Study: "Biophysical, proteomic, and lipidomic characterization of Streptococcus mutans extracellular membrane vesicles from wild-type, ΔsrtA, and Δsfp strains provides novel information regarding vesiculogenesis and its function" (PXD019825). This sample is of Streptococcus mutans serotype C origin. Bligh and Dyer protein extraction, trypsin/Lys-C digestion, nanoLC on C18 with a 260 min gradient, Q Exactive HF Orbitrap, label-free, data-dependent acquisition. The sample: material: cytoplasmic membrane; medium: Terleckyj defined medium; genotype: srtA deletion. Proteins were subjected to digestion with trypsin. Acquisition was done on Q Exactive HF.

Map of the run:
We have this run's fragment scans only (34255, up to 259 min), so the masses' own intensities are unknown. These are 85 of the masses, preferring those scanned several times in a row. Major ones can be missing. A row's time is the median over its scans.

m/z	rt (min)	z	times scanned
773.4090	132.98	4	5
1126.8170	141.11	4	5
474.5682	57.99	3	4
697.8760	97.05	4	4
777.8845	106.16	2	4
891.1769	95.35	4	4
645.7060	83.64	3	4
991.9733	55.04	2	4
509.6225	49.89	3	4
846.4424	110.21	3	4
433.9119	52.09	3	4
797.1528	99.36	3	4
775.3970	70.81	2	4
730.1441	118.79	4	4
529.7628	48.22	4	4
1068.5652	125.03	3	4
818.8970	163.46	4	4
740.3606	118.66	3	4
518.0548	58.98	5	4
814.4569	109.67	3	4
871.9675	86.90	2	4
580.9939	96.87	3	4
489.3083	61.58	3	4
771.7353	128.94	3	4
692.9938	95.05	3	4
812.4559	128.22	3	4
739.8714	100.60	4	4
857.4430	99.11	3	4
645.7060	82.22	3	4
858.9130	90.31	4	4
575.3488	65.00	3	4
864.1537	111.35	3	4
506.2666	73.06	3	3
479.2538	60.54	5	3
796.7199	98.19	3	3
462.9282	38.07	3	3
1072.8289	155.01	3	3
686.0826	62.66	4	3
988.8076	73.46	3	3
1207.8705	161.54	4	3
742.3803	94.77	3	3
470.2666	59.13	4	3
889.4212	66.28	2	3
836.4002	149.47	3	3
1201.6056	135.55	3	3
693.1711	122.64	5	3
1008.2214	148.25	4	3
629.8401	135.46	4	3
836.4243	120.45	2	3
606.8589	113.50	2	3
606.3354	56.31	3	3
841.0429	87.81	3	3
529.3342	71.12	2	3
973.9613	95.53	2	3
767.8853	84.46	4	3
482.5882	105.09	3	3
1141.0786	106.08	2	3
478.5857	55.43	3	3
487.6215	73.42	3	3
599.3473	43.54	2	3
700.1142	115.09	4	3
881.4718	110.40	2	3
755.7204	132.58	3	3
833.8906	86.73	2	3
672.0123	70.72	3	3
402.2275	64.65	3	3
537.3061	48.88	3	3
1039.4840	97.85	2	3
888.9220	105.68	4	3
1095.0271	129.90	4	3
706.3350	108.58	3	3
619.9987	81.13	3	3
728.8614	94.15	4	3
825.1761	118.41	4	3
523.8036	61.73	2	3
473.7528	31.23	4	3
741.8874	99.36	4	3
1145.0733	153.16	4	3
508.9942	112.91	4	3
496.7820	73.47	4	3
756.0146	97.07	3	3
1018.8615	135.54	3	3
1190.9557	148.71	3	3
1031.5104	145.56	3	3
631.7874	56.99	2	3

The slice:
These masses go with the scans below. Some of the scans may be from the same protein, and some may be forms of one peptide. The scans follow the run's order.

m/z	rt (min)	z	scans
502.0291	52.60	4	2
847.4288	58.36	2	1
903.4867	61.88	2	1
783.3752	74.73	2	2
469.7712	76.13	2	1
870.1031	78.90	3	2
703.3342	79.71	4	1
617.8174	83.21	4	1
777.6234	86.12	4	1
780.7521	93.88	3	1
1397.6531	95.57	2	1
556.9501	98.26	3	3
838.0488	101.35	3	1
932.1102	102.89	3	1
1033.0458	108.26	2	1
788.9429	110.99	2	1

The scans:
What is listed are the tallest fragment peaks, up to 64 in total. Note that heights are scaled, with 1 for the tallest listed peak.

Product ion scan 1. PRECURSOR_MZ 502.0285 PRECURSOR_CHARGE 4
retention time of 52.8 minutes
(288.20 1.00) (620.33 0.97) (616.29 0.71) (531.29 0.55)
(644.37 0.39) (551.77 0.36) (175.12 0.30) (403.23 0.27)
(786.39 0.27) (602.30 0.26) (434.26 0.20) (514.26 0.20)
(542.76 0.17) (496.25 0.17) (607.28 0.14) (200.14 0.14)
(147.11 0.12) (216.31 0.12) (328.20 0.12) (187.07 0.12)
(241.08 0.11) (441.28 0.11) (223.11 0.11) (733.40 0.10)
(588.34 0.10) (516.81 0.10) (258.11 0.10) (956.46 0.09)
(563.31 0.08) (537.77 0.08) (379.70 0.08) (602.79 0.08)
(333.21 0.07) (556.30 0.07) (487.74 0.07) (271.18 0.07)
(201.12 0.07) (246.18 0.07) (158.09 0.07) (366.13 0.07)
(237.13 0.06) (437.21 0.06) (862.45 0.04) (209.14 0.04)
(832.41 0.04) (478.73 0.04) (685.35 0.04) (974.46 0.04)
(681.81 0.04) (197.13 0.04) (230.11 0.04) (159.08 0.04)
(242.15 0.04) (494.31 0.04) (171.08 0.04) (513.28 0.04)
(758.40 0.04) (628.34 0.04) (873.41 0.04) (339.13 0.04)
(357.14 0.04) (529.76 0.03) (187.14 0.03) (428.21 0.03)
Marked peaks: 147.11 y1 +K, 246.18 y2 +V, 333.21 y3 +S, 434.26 y4 +T, 563.31 y5 +E, 620.33 y6 +G, 733.40 y7 +I, 862.45 y8 +E, 200.14 b2 +AK, 328.20 b3 +Q, 441.28 b4 +L, 588.34 b5 +F, 628.34 b11-NH3^2+
Rank 1: AKQLFKEGLQEIGETSVK (high)

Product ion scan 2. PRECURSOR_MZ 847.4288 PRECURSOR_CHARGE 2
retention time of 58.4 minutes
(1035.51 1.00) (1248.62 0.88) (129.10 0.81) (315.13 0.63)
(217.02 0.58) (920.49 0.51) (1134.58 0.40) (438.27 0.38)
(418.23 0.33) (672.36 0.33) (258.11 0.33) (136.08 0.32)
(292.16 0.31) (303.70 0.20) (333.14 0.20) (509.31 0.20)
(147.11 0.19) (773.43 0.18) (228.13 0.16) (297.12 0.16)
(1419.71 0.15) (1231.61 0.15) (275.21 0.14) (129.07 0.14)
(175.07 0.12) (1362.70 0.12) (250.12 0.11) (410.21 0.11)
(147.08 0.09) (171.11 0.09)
Marked peaks: 147.11 y1 +K, 275.21 y2 +K, 438.27 y3 +Y, 509.31 y4 +A, 672.36 y5 +Y, 920.49 y7 +FT, 1035.51 y8 +D, 1134.58 y9 +V, 1248.62 y10 +N, 175.07 b2 +SS, 333.14 b4 +TG, 129.10 y1-H2O, 1231.61 y10-NH3, 258.11 b3-H2O, 315.13 b4-H2O, 147.08 a2, 171.11 int. GL, 228.13 int. LN, 292.16 int. YK, 136.08 immonium Y
Rank 1: SSTGLNVDFTYAYKK (high)

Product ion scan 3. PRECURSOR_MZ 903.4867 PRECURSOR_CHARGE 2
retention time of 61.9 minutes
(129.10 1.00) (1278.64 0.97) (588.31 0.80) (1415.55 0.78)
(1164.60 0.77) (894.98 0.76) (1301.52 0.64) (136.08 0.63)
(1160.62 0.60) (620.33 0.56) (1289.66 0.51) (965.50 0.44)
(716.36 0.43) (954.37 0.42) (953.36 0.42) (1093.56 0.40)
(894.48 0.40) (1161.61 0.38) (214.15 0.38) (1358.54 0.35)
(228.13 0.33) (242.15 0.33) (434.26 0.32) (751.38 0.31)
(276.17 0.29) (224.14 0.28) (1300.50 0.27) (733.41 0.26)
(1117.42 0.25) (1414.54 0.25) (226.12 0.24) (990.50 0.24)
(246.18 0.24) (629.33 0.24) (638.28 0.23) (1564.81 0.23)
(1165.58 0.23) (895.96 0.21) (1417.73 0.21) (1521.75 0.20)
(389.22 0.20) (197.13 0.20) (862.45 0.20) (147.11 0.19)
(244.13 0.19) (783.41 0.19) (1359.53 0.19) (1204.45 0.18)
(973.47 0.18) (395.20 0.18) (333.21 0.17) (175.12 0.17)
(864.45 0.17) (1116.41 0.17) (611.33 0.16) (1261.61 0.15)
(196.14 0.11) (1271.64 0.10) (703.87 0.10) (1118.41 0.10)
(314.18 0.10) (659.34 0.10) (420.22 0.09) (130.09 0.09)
Against scan 1, the neutral mass is about 199.13 Da lighter. Shared peaks include scan 1's y1, y2, y3, y4, y6, y7 and y8. Shifted by that mass: scan 1's b4 to 242.15 (b2 here), b5 to 389.22 (b3 here).
Marked peaks: 147.11 y1 +K, 246.18 y2 +V, 333.21 y3 +S, 434.26 y4 +T, 620.33 y6 +GE, 733.41 y7 +I, 862.45 y8 +E, 990.50 y9 +Q, 1160.62 y11 +GL, 1289.66 y12 +E, 1417.73 y13 +K, 1564.81 y14 +F, 242.15 b2 +QL, 389.22 b3 +F, 129.10 y1-H2O, 130.09 y1-NH3, 973.47 y9-NH3, 1271.64 y12-H2O, 224.14 b2-H2O, 629.33 b5-NH3, 214.15 a2, 894.48 parent-H2O^2+, 894.98 parent-NH3^2+
Rank 1: QLFKEGLQEIGETSVK (high)

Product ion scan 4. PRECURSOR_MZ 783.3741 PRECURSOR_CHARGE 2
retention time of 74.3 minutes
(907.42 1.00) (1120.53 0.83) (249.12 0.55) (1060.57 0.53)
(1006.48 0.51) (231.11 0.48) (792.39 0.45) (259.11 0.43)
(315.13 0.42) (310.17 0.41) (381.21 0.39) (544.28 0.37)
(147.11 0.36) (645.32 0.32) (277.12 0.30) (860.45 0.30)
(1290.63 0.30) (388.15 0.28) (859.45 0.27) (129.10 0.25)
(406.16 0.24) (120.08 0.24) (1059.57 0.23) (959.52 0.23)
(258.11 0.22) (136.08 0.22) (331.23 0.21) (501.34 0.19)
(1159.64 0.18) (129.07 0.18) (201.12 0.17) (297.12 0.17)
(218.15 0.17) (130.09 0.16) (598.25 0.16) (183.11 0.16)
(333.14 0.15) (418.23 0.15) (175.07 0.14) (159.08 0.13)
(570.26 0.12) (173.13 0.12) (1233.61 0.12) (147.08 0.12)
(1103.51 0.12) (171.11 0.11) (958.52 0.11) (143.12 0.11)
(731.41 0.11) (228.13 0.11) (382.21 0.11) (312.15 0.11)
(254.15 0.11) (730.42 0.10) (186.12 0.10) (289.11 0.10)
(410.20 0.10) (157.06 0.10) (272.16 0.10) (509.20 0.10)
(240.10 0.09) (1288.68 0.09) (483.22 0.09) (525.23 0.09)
Relative to scan 2, this peptide measures about 128.11 Da lighter. Recurring here: scan 2's b2, b4 and y1. Shifted by that mass: that scan's y7 to 792.39 (y6 here), y8 to 907.42 (y7 here), y9 to 1006.48 (y8 here), y10 to 1120.53 (y9 here).
Marked peaks: 147.11 y1 +K, 310.17 y2 +Y, 381.21 y3 +A, 544.28 y4 +Y, 645.32 y5 +T, 792.39 y6 +F, 907.42 y7 +D, 1006.48 y8 +V, 1120.53 y9 +N, 1233.61 y10 +L, 1290.63 y11 +G, 175.07 b2 +SS, 333.14 b4 +TG, 129.10 y1-H2O, 130.09 y1-NH3, 1103.51 y9-NH3, 157.06 b2-H2O, 258.11 b3-H2O, 315.13 b4-H2O, 147.08 a2, 143.12 int. GL-CO, 159.08 int. TG, 171.11 int. GL, 228.13 int. LN, 231.11 int. FT-H2O, 249.12 int. FT, 254.15 int. TGL-H2O, 272.16 int. TGL, 483.22 int. FTYA, 120.08 immonium F, 136.08 immonium Y
Rank 1: SSTGLNVDFTYAYK (high)
Probable second peptide in the scan: EFEVTVENDGIIAK, charge 2, m/z 782.40; its peaks: 218.15 y2, 277.12 b2, 331.23 y3, 406.16 b3, 501.34 y5, 859.45 y8, 958.52 y9, 1059.57 y10

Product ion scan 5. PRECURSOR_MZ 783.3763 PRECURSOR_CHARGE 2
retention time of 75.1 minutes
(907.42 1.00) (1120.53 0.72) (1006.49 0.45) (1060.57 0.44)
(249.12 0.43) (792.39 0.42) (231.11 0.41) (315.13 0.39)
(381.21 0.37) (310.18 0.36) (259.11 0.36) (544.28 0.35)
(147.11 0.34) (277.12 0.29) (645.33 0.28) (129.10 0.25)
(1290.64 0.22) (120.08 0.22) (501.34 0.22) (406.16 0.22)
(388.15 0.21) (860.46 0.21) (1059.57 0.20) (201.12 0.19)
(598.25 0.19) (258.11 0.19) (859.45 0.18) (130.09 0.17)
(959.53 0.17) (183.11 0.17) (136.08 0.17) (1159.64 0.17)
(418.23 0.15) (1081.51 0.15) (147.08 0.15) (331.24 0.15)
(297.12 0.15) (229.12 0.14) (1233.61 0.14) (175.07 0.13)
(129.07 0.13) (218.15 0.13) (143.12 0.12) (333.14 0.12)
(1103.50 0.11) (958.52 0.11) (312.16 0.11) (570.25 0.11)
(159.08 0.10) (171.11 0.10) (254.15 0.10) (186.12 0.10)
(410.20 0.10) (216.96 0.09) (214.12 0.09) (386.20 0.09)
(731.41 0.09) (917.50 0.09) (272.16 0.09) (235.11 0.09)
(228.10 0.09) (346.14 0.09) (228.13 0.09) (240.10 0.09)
The same precursor as scan 4. Recurring here: scan 4's y4, y5, y6, y7, y8, y9, y10 and y11.
Marked peaks: 147.11 y1 +K, 310.18 y2 +Y, 381.21 y3 +A, 544.28 y4 +Y, 645.33 y5 +T, 792.39 y6 +F, 907.42 y7 +D, 1006.49 y8 +V, 1120.53 y9 +N, 1233.61 y10 +L, 1290.64 y11 +G, 175.07 b2 +SS, 333.14 b4 +TG, 129.10 y1-H2O, 130.09 y1-NH3, 1103.50 y9-NH3, 258.11 b3-H2O, 315.13 b4-H2O, 147.08 a2, 143.12 int. GL-CO, 159.08 int. TG, 171.11 int. GL, 186.12 int. NV-CO, 214.12 int. NV, 228.13 int. LN, 231.11 int. FT-H2O, 235.11 int. YA, 249.12 int. FT, 254.15 int. TGL-H2O, 272.16 int. TGL, 386.20 int. TGLN, 120.08 immonium F, 136.08 immonium Y
Rank 1: SSTGLNVDFTYAYK (high)
Probable second peptide in the scan: EFEVTVENDGIIAK, charge 2, m/z 782.40; its peaks: 218.15 y2, 277.12 b2, 331.24 y3, 406.16 b3, 501.34 y5, 859.45 y8, 958.52 y9, 1059.57 y10

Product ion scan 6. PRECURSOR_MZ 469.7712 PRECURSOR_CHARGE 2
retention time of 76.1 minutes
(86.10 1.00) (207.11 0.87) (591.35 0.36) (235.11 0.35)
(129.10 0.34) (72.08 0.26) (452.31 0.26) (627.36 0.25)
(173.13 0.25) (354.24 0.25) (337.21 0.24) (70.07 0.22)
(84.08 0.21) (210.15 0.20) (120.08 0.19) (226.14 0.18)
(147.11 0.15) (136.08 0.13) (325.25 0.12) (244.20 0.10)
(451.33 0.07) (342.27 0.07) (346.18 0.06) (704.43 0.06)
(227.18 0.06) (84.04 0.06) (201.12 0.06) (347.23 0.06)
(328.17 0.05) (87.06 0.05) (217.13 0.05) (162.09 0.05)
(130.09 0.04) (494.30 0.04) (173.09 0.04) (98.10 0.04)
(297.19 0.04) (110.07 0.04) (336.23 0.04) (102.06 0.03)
Marked peaks: 147.11 y1 +K, 347.23 y3 +TV, 494.30 y4 +F, 591.35 y5 +P, 704.43 y6 +L, 235.11 b2 +SF, 129.10 y1-H2O, 130.09 y1-NH3, 207.11 a2, 173.13 int. TV-CO, 201.12 int. TV, 328.17 int. PFT-H2O, 346.18 int. PFT, 70.07 immonium P, 72.08 immonium V, 84.08 immonium K-NH3, 86.10 immonium L/I, 120.08 immonium F
Rank 1: SFLPFTVK (high)

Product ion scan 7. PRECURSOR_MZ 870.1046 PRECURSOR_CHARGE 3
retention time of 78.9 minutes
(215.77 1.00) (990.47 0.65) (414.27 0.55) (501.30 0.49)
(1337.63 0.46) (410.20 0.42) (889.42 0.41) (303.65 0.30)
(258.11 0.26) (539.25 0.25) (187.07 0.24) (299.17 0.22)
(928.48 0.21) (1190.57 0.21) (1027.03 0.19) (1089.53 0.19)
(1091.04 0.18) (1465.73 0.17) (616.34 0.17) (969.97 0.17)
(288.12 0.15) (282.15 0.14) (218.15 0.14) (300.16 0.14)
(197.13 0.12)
Marked peaks: 218.15 y2 +AK, 414.27 y4 +PV, 501.30 y5 +S, 616.34 y6 +D, 889.42 y9 +SDA, 990.47 y10 +T, 1089.53 y11 +V, 1190.57 y12 +T, 1337.63 y13 +F, 1465.73 y14 +K, 969.97 y19^2+, 1091.04 y21^2+ +EI, 187.07 b2 +EG, 300.16 b3 +L, 282.15 b3-H2O, 410.20 b4-H2O, 539.25 b5-H2O, 197.13 int. PV, 258.11 int. QE, 288.12 int. GET, 299.17 int. GLQ
Rank 1: EGLQEIGETSVKFTVTSDADSPVAK (high)

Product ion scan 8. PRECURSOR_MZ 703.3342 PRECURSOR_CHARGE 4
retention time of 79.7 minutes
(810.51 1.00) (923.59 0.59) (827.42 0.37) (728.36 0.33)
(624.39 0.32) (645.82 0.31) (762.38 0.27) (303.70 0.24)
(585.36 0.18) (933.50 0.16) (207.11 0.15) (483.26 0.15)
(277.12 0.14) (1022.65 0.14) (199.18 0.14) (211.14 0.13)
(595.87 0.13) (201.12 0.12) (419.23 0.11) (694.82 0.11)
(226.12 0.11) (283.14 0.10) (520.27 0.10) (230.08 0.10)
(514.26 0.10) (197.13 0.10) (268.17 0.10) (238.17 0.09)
Marked peaks: 419.23 y4, 520.27 y5 +T, 762.38 y7 +NQ, 514.26 b5, 728.36 b7 +VD, 827.42 b8 +V, 283.14 b3-NH3
Rank 1: GNKDVVDVFEATTAYM[Oxidation]QYNQTGTNK (fairly high)

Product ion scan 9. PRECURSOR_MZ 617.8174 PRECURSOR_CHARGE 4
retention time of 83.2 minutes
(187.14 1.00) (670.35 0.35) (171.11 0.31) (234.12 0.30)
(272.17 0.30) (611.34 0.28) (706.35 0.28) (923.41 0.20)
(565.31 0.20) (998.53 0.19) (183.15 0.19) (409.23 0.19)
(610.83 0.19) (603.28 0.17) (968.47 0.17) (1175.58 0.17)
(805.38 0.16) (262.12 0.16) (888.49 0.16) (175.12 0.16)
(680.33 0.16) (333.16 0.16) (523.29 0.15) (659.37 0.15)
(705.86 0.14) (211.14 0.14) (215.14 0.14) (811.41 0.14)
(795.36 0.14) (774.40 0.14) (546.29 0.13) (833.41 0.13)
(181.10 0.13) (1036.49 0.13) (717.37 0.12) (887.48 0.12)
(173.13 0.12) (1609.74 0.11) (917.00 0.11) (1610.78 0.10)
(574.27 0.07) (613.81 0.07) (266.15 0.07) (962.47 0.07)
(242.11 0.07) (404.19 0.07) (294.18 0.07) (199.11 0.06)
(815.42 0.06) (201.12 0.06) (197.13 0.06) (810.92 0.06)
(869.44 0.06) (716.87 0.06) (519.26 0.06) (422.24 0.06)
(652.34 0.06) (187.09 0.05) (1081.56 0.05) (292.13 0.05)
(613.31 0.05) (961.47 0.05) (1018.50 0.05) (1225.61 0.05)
Marked peaks: 565.31 y4, 680.33 y5 +D, 795.36 y6 +D, 923.41 y7 +Q, 1036.49 y8 +L, 1609.74 y13, 805.38 y13^2+, 869.44 y14^2+ +K, 961.47 y16^2+ +AI, 215.14 b2 +TI, 716.87 b13^2+, 1018.50 y8-H2O, 574.27 y9-NH3^2+, 1175.58 y20-NH3^2+, 197.13 b2-H2O, 187.14 a2, 613.31 parent-H2O^4+, 333.16 int. NFA, 404.19 int. NFAA
Rank 1: TINFAAIKPAYNQLQDDFRDK (fairly high)

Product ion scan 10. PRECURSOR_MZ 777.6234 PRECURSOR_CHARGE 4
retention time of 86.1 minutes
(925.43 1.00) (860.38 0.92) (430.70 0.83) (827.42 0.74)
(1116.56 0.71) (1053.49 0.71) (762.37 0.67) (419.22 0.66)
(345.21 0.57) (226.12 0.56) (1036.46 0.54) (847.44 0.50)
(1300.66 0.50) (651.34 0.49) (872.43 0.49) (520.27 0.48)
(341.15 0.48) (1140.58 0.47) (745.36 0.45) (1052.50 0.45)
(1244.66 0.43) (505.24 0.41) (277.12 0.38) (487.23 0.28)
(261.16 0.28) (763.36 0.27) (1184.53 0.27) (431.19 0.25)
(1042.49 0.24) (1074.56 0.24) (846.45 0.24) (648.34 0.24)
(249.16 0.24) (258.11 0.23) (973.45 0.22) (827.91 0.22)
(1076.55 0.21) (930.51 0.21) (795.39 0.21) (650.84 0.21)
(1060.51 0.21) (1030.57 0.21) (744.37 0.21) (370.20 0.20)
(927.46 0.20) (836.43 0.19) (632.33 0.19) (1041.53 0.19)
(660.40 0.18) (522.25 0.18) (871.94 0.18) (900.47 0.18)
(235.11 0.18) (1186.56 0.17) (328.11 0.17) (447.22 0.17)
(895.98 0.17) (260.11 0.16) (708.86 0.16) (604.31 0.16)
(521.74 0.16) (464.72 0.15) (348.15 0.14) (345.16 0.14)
Compared with scan 8, this peptide measures about 297.16 Da heavier. Recurring here: scan 8's y4, y5 and y7.
Marked peaks: 261.16 y2 +NK, 419.22 y4 +GT, 520.27 y5 +T, 648.34 y6 +Q, 762.37 y7 +N, 925.43 y8 +Y, 1053.49 y9 +Q, 1184.53 y10 +M, 827.42 b8, 1041.53 b10 +VD, 1140.58 b11 +V, 708.86 b13^2+ +FE, 744.37 b14^2+ +A, 745.36 y7-NH3, 1036.46 y9-NH3, 836.43 b16-H2O^2+, 871.94 b17-H2O^2+, 872.43 b17-NH3^2+, 348.15 int. FEA, 447.22 int. VFEA
Rank 1: ANKGNKDVVDVFEATTAYMQYNQTGTNK (fairly high)

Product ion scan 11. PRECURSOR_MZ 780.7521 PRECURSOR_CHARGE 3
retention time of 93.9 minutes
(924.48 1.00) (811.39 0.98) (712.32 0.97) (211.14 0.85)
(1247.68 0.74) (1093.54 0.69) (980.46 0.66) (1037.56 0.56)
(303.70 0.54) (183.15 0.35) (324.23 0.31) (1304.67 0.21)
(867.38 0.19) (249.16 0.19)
Marked peaks: 712.32 y7, 811.39 y8 +V, 924.48 y9 +I, 1037.56 y10 +I, 1247.68 y12 +PL, 867.38 b8, 980.46 b9 +L, 1093.54 b10 +I, 183.15 int. IP-CO, 211.14 int. IP, 324.23 int. LIP
Rank 1: FKQSSDSSLIPLIIVGNYSSGK (fairly high)

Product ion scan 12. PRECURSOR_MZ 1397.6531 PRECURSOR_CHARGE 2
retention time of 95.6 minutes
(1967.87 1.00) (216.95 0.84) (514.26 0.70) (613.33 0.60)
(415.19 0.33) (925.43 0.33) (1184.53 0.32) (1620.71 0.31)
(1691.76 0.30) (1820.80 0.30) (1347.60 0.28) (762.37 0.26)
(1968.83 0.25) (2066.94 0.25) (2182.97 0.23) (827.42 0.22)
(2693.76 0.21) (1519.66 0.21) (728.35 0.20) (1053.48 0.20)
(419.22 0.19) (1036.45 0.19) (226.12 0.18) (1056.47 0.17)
Relative to scan 8, the neutral mass is about 16.02 Da lighter. Shared peaks include scan 8's b5, b7, b8, y4 and y7.
Marked peaks: 419.22 y4, 762.37 y7 +NQT, 925.43 y8 +Y, 1053.48 y9 +Q, 1184.53 y10 +M, 1347.60 y11 +Y, 1519.66 y13 +TA, 1620.71 y14 +T, 1691.76 y15 +A, 1820.80 y16 +E, 1967.87 y17 +F, 2066.94 y18 +V, 415.19 b4, 514.26 b5 +V, 613.33 b6 +V, 728.35 b7 +D, 827.42 b8 +V, 1036.45 y9-NH3
Rank 1: GNKDVVDVFEATTAYMQYNQTGTNK (high)

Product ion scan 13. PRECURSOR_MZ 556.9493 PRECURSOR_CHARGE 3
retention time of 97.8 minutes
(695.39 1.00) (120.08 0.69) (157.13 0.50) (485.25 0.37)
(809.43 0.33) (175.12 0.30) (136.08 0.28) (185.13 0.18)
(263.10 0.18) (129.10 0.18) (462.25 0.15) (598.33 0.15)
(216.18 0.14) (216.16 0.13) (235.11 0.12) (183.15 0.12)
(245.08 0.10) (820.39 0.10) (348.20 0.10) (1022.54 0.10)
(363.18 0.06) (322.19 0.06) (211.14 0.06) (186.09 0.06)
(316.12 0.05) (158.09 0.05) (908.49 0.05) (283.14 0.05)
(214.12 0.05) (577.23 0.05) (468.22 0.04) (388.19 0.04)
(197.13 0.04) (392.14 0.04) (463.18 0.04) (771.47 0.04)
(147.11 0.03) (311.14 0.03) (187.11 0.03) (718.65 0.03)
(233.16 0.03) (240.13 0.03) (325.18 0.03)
Marked peaks: 175.12 y1 +R, 322.19 y2 +F, 485.25 y3 +Y, 598.33 y4 +I, 695.39 y5 +P, 348.20 y5^2+, 809.43 y6 +N, 908.49 y7 +V, 1022.54 y8 +N, 185.13 b2 +AL, 158.09 y1-NH3, 468.22 y3-NH3, 157.13 a2, 183.15 int. PI-CO, 186.09 int. AN, 211.14 int. PI, 214.12 int. NV, 235.11 int. FD-CO, 245.08 int. DE, 263.10 int. FD, 283.14 int. YF-CO, 311.14 int. YF, 316.12 int. DEA, 325.18 int. NPI, 392.14 int. FDE, 463.18 int. FDEA, 120.08 immonium F, 136.08 immonium Y
Rank 1: ALFDEANVNPIYFR (high)

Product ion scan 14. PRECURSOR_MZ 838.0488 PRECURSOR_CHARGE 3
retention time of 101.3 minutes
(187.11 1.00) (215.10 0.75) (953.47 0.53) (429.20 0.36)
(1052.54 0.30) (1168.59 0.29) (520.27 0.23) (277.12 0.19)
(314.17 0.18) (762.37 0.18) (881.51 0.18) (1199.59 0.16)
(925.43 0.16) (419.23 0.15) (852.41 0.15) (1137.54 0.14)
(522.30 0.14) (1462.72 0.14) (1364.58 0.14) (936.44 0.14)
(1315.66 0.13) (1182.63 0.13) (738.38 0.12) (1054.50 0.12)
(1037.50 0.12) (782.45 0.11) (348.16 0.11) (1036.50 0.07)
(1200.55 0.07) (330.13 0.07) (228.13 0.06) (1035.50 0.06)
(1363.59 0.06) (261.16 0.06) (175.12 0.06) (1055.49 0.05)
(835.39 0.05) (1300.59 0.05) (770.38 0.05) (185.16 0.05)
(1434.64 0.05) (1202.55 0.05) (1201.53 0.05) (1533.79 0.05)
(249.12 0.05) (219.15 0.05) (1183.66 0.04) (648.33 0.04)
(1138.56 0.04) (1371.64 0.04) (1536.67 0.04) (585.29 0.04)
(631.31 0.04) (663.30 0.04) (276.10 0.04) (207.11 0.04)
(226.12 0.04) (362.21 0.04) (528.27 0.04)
Marked peaks: 261.16 y2 +NK, 362.21 y3 +T, 419.23 y4 +G, 520.27 y5 +T, 648.33 y6 +Q, 762.37 y7 +N, 925.43 y8 +Y, 1200.55 y10 +M[Oxidation]Q, 1363.59 y11 +Y, 1434.64 y12 +A, 215.10 b2 +DV, 314.17 b3 +V, 429.20 b4 +D, 528.27 b5 +V, 631.31 y6-NH3, 1035.50 y9-H2O, 187.11 a2, 249.12 int. FE-CO, 276.10 int. M[Oxidation]Q, 277.12 int. FE, 348.16 int. FEA, 1036.50 y9-H2O M+1
Rank 1: DVVDVFEATTAYM[Oxidation]QYNQTGTNK at M+1 (high)

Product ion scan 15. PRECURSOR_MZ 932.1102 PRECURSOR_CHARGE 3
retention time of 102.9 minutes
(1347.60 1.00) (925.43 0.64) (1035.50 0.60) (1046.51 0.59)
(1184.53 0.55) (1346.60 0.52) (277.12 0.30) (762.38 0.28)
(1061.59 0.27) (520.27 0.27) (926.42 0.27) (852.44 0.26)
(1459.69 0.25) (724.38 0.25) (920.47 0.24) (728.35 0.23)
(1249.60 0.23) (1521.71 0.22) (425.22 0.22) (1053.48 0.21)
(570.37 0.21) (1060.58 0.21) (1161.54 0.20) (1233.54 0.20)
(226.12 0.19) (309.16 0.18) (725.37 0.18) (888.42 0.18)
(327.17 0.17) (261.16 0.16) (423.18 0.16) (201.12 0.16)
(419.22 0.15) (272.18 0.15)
Same neutral mass as scan 12, at another charge, but 7 min later. Shared peaks include that scan's b7, y4, y7, y8, y9, y10 and y11.
Marked peaks: 261.16 y2 +NK, 419.22 y4 +GT, 520.27 y5 +T, 762.38 y7 +NQ, 925.43 y8 +Y, 1053.48 y9 +Q, 1184.53 y10 +M, 1347.60 y11 +Y, 728.35 b7, 1035.50 y9-H2O, 272.18 a3, 926.42 parent-NH3^3+, 277.12 int. FE
Rank 1: GNKDVVDVFEATTAYMQYNQTGTNK (fairly high)

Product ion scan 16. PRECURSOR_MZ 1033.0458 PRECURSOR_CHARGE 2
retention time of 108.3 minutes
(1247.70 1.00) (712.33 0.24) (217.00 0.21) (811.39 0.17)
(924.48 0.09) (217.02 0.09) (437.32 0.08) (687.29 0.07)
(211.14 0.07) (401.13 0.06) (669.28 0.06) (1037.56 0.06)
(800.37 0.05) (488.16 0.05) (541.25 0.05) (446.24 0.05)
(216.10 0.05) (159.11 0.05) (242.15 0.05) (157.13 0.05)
Relative to scan 11, this peptide measures about 275.16 Da lighter. Shared peaks include that scan's y7, y8, y9, y10 and y12.
Marked peaks: 712.33 y7, 811.39 y8 +V, 924.48 y9 +I, 1037.56 y10 +I, 1247.70 y12 +PL, 216.10 b2 +QS, 401.13 b4-NH3, 488.16 b5-NH3, 687.29 b7-H2O, 800.37 b8-H2O, 211.14 int. IP
Rank 1: QSSDSSLIPLIIVGNYSSGK (fairly high)

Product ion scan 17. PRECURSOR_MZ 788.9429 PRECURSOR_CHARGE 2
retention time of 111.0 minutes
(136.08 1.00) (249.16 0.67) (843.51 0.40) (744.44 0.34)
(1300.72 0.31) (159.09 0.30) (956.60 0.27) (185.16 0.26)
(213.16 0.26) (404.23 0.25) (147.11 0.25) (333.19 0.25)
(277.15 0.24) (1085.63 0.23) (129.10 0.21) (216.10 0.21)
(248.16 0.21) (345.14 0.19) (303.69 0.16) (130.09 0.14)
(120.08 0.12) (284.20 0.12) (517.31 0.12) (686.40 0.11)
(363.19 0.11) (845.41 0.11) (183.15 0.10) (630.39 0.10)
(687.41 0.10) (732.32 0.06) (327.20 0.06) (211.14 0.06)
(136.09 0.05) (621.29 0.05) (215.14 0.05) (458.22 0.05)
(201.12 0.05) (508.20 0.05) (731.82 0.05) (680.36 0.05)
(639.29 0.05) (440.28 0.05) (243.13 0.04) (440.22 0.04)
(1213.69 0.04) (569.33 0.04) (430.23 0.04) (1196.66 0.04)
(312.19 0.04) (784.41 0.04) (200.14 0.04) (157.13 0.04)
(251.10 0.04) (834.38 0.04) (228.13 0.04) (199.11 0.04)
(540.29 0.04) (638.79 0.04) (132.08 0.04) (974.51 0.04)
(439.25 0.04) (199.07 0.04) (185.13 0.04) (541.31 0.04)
Marked peaks: 147.11 y1 +K, 333.19 y2 +W, 404.23 y3 +A, 517.31 y4 +L, 630.39 y5 +L, 744.44 y6 +N, 843.51 y7 +V, 956.60 y8 +I, 1085.63 y9 +E, 1213.69 y10 +Q, 1300.72 y11 +S, 277.15 b2 +IY, 621.29 b5 +SQE, 129.10 y1-H2O, 130.09 y1-NH3, 1196.66 y10-NH3, 249.16 a2, 157.13 int. LA-CO, 185.13 int. LA, 185.16 int. IV-CO, 200.14 int. NL-CO, 213.16 int. IV, 215.14 int. EI-CO, 216.10 int. SQ, 228.13 int. NL, 243.13 int. EI, 251.10 int. YS, 327.20 int. IVN, 345.14 int. SQE, 458.22 int. SQEI, 508.20 int. YSQE, 136.08 immonium Y, 159.09 immonium W
Rank 1: IYSQEIVNLLAWK (high)

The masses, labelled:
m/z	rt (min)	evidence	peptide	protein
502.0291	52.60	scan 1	AKQLFKEGLQEIGETSVK	oppA
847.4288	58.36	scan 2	SSTGLNVDFTYAYKK	oppA
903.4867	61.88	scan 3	QLFKEGLQEIGETSVK	oppA
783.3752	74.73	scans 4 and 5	SSTGLNVDFTYAYK	oppA
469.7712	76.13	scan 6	SFLPFTVK	Dynamin N-terminal domain-containing protein (Q8DV34)
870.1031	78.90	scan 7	EGLQEIGETSVKFTVTSDADSPVAK	oppA
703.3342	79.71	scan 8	GNKDVVDVFEATTAYM[Oxidation]QYNQTGTNK	oppA
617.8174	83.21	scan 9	TINFAAIKPAYNQLQDDFRDK	Dynamin N-terminal domain-containing protein (Q8DV34)
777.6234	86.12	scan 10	ANKGNKDVVDVFEATTAYMQYNQTGTNK	oppA
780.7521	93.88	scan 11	FKQSSDSSLIPLIIVGNYSSGK	Dynamin N-terminal domain-containing protein (Q8DV34)
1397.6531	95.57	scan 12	GNKDVVDVFEATTAYMQYNQTGTNK	oppA
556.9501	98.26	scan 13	ALFDEANVNPIYFR	oppA
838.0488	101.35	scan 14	DVVDVFEATTAYM[Oxidation]QYNQTGTNK at M+1	oppA
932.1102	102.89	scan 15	GNKDVVDVFEATTAYMQYNQTGTNK	oppA
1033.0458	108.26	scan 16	QSSDSSLIPLIIVGNYSSGK	Dynamin N-terminal domain-containing protein (Q8DV34)
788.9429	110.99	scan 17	IYSQEIVNLLAWK	Dynamin N-terminal domain-containing protein (Q8DV34)

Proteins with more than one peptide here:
- Scans 1, 2, 3, 4, 5, 7, 8, 10, 12, 13, 14 and 15: 9 peptides of Oligopeptide ABC transporter, substrate-binding protein OppA (oppA, Q8DW25). These scans cover residues 283-310, 373-403, 506-519 and 535-549 of its 549 residues.
- Scans 6, 9, 11, 16 and 17: 5 peptides of Dynamin N-terminal domain-containing protein (SMU_682, Q8DV34). These scans cover residues 48-55, 140-161, 616-636 and 837-849 of its 852 residues.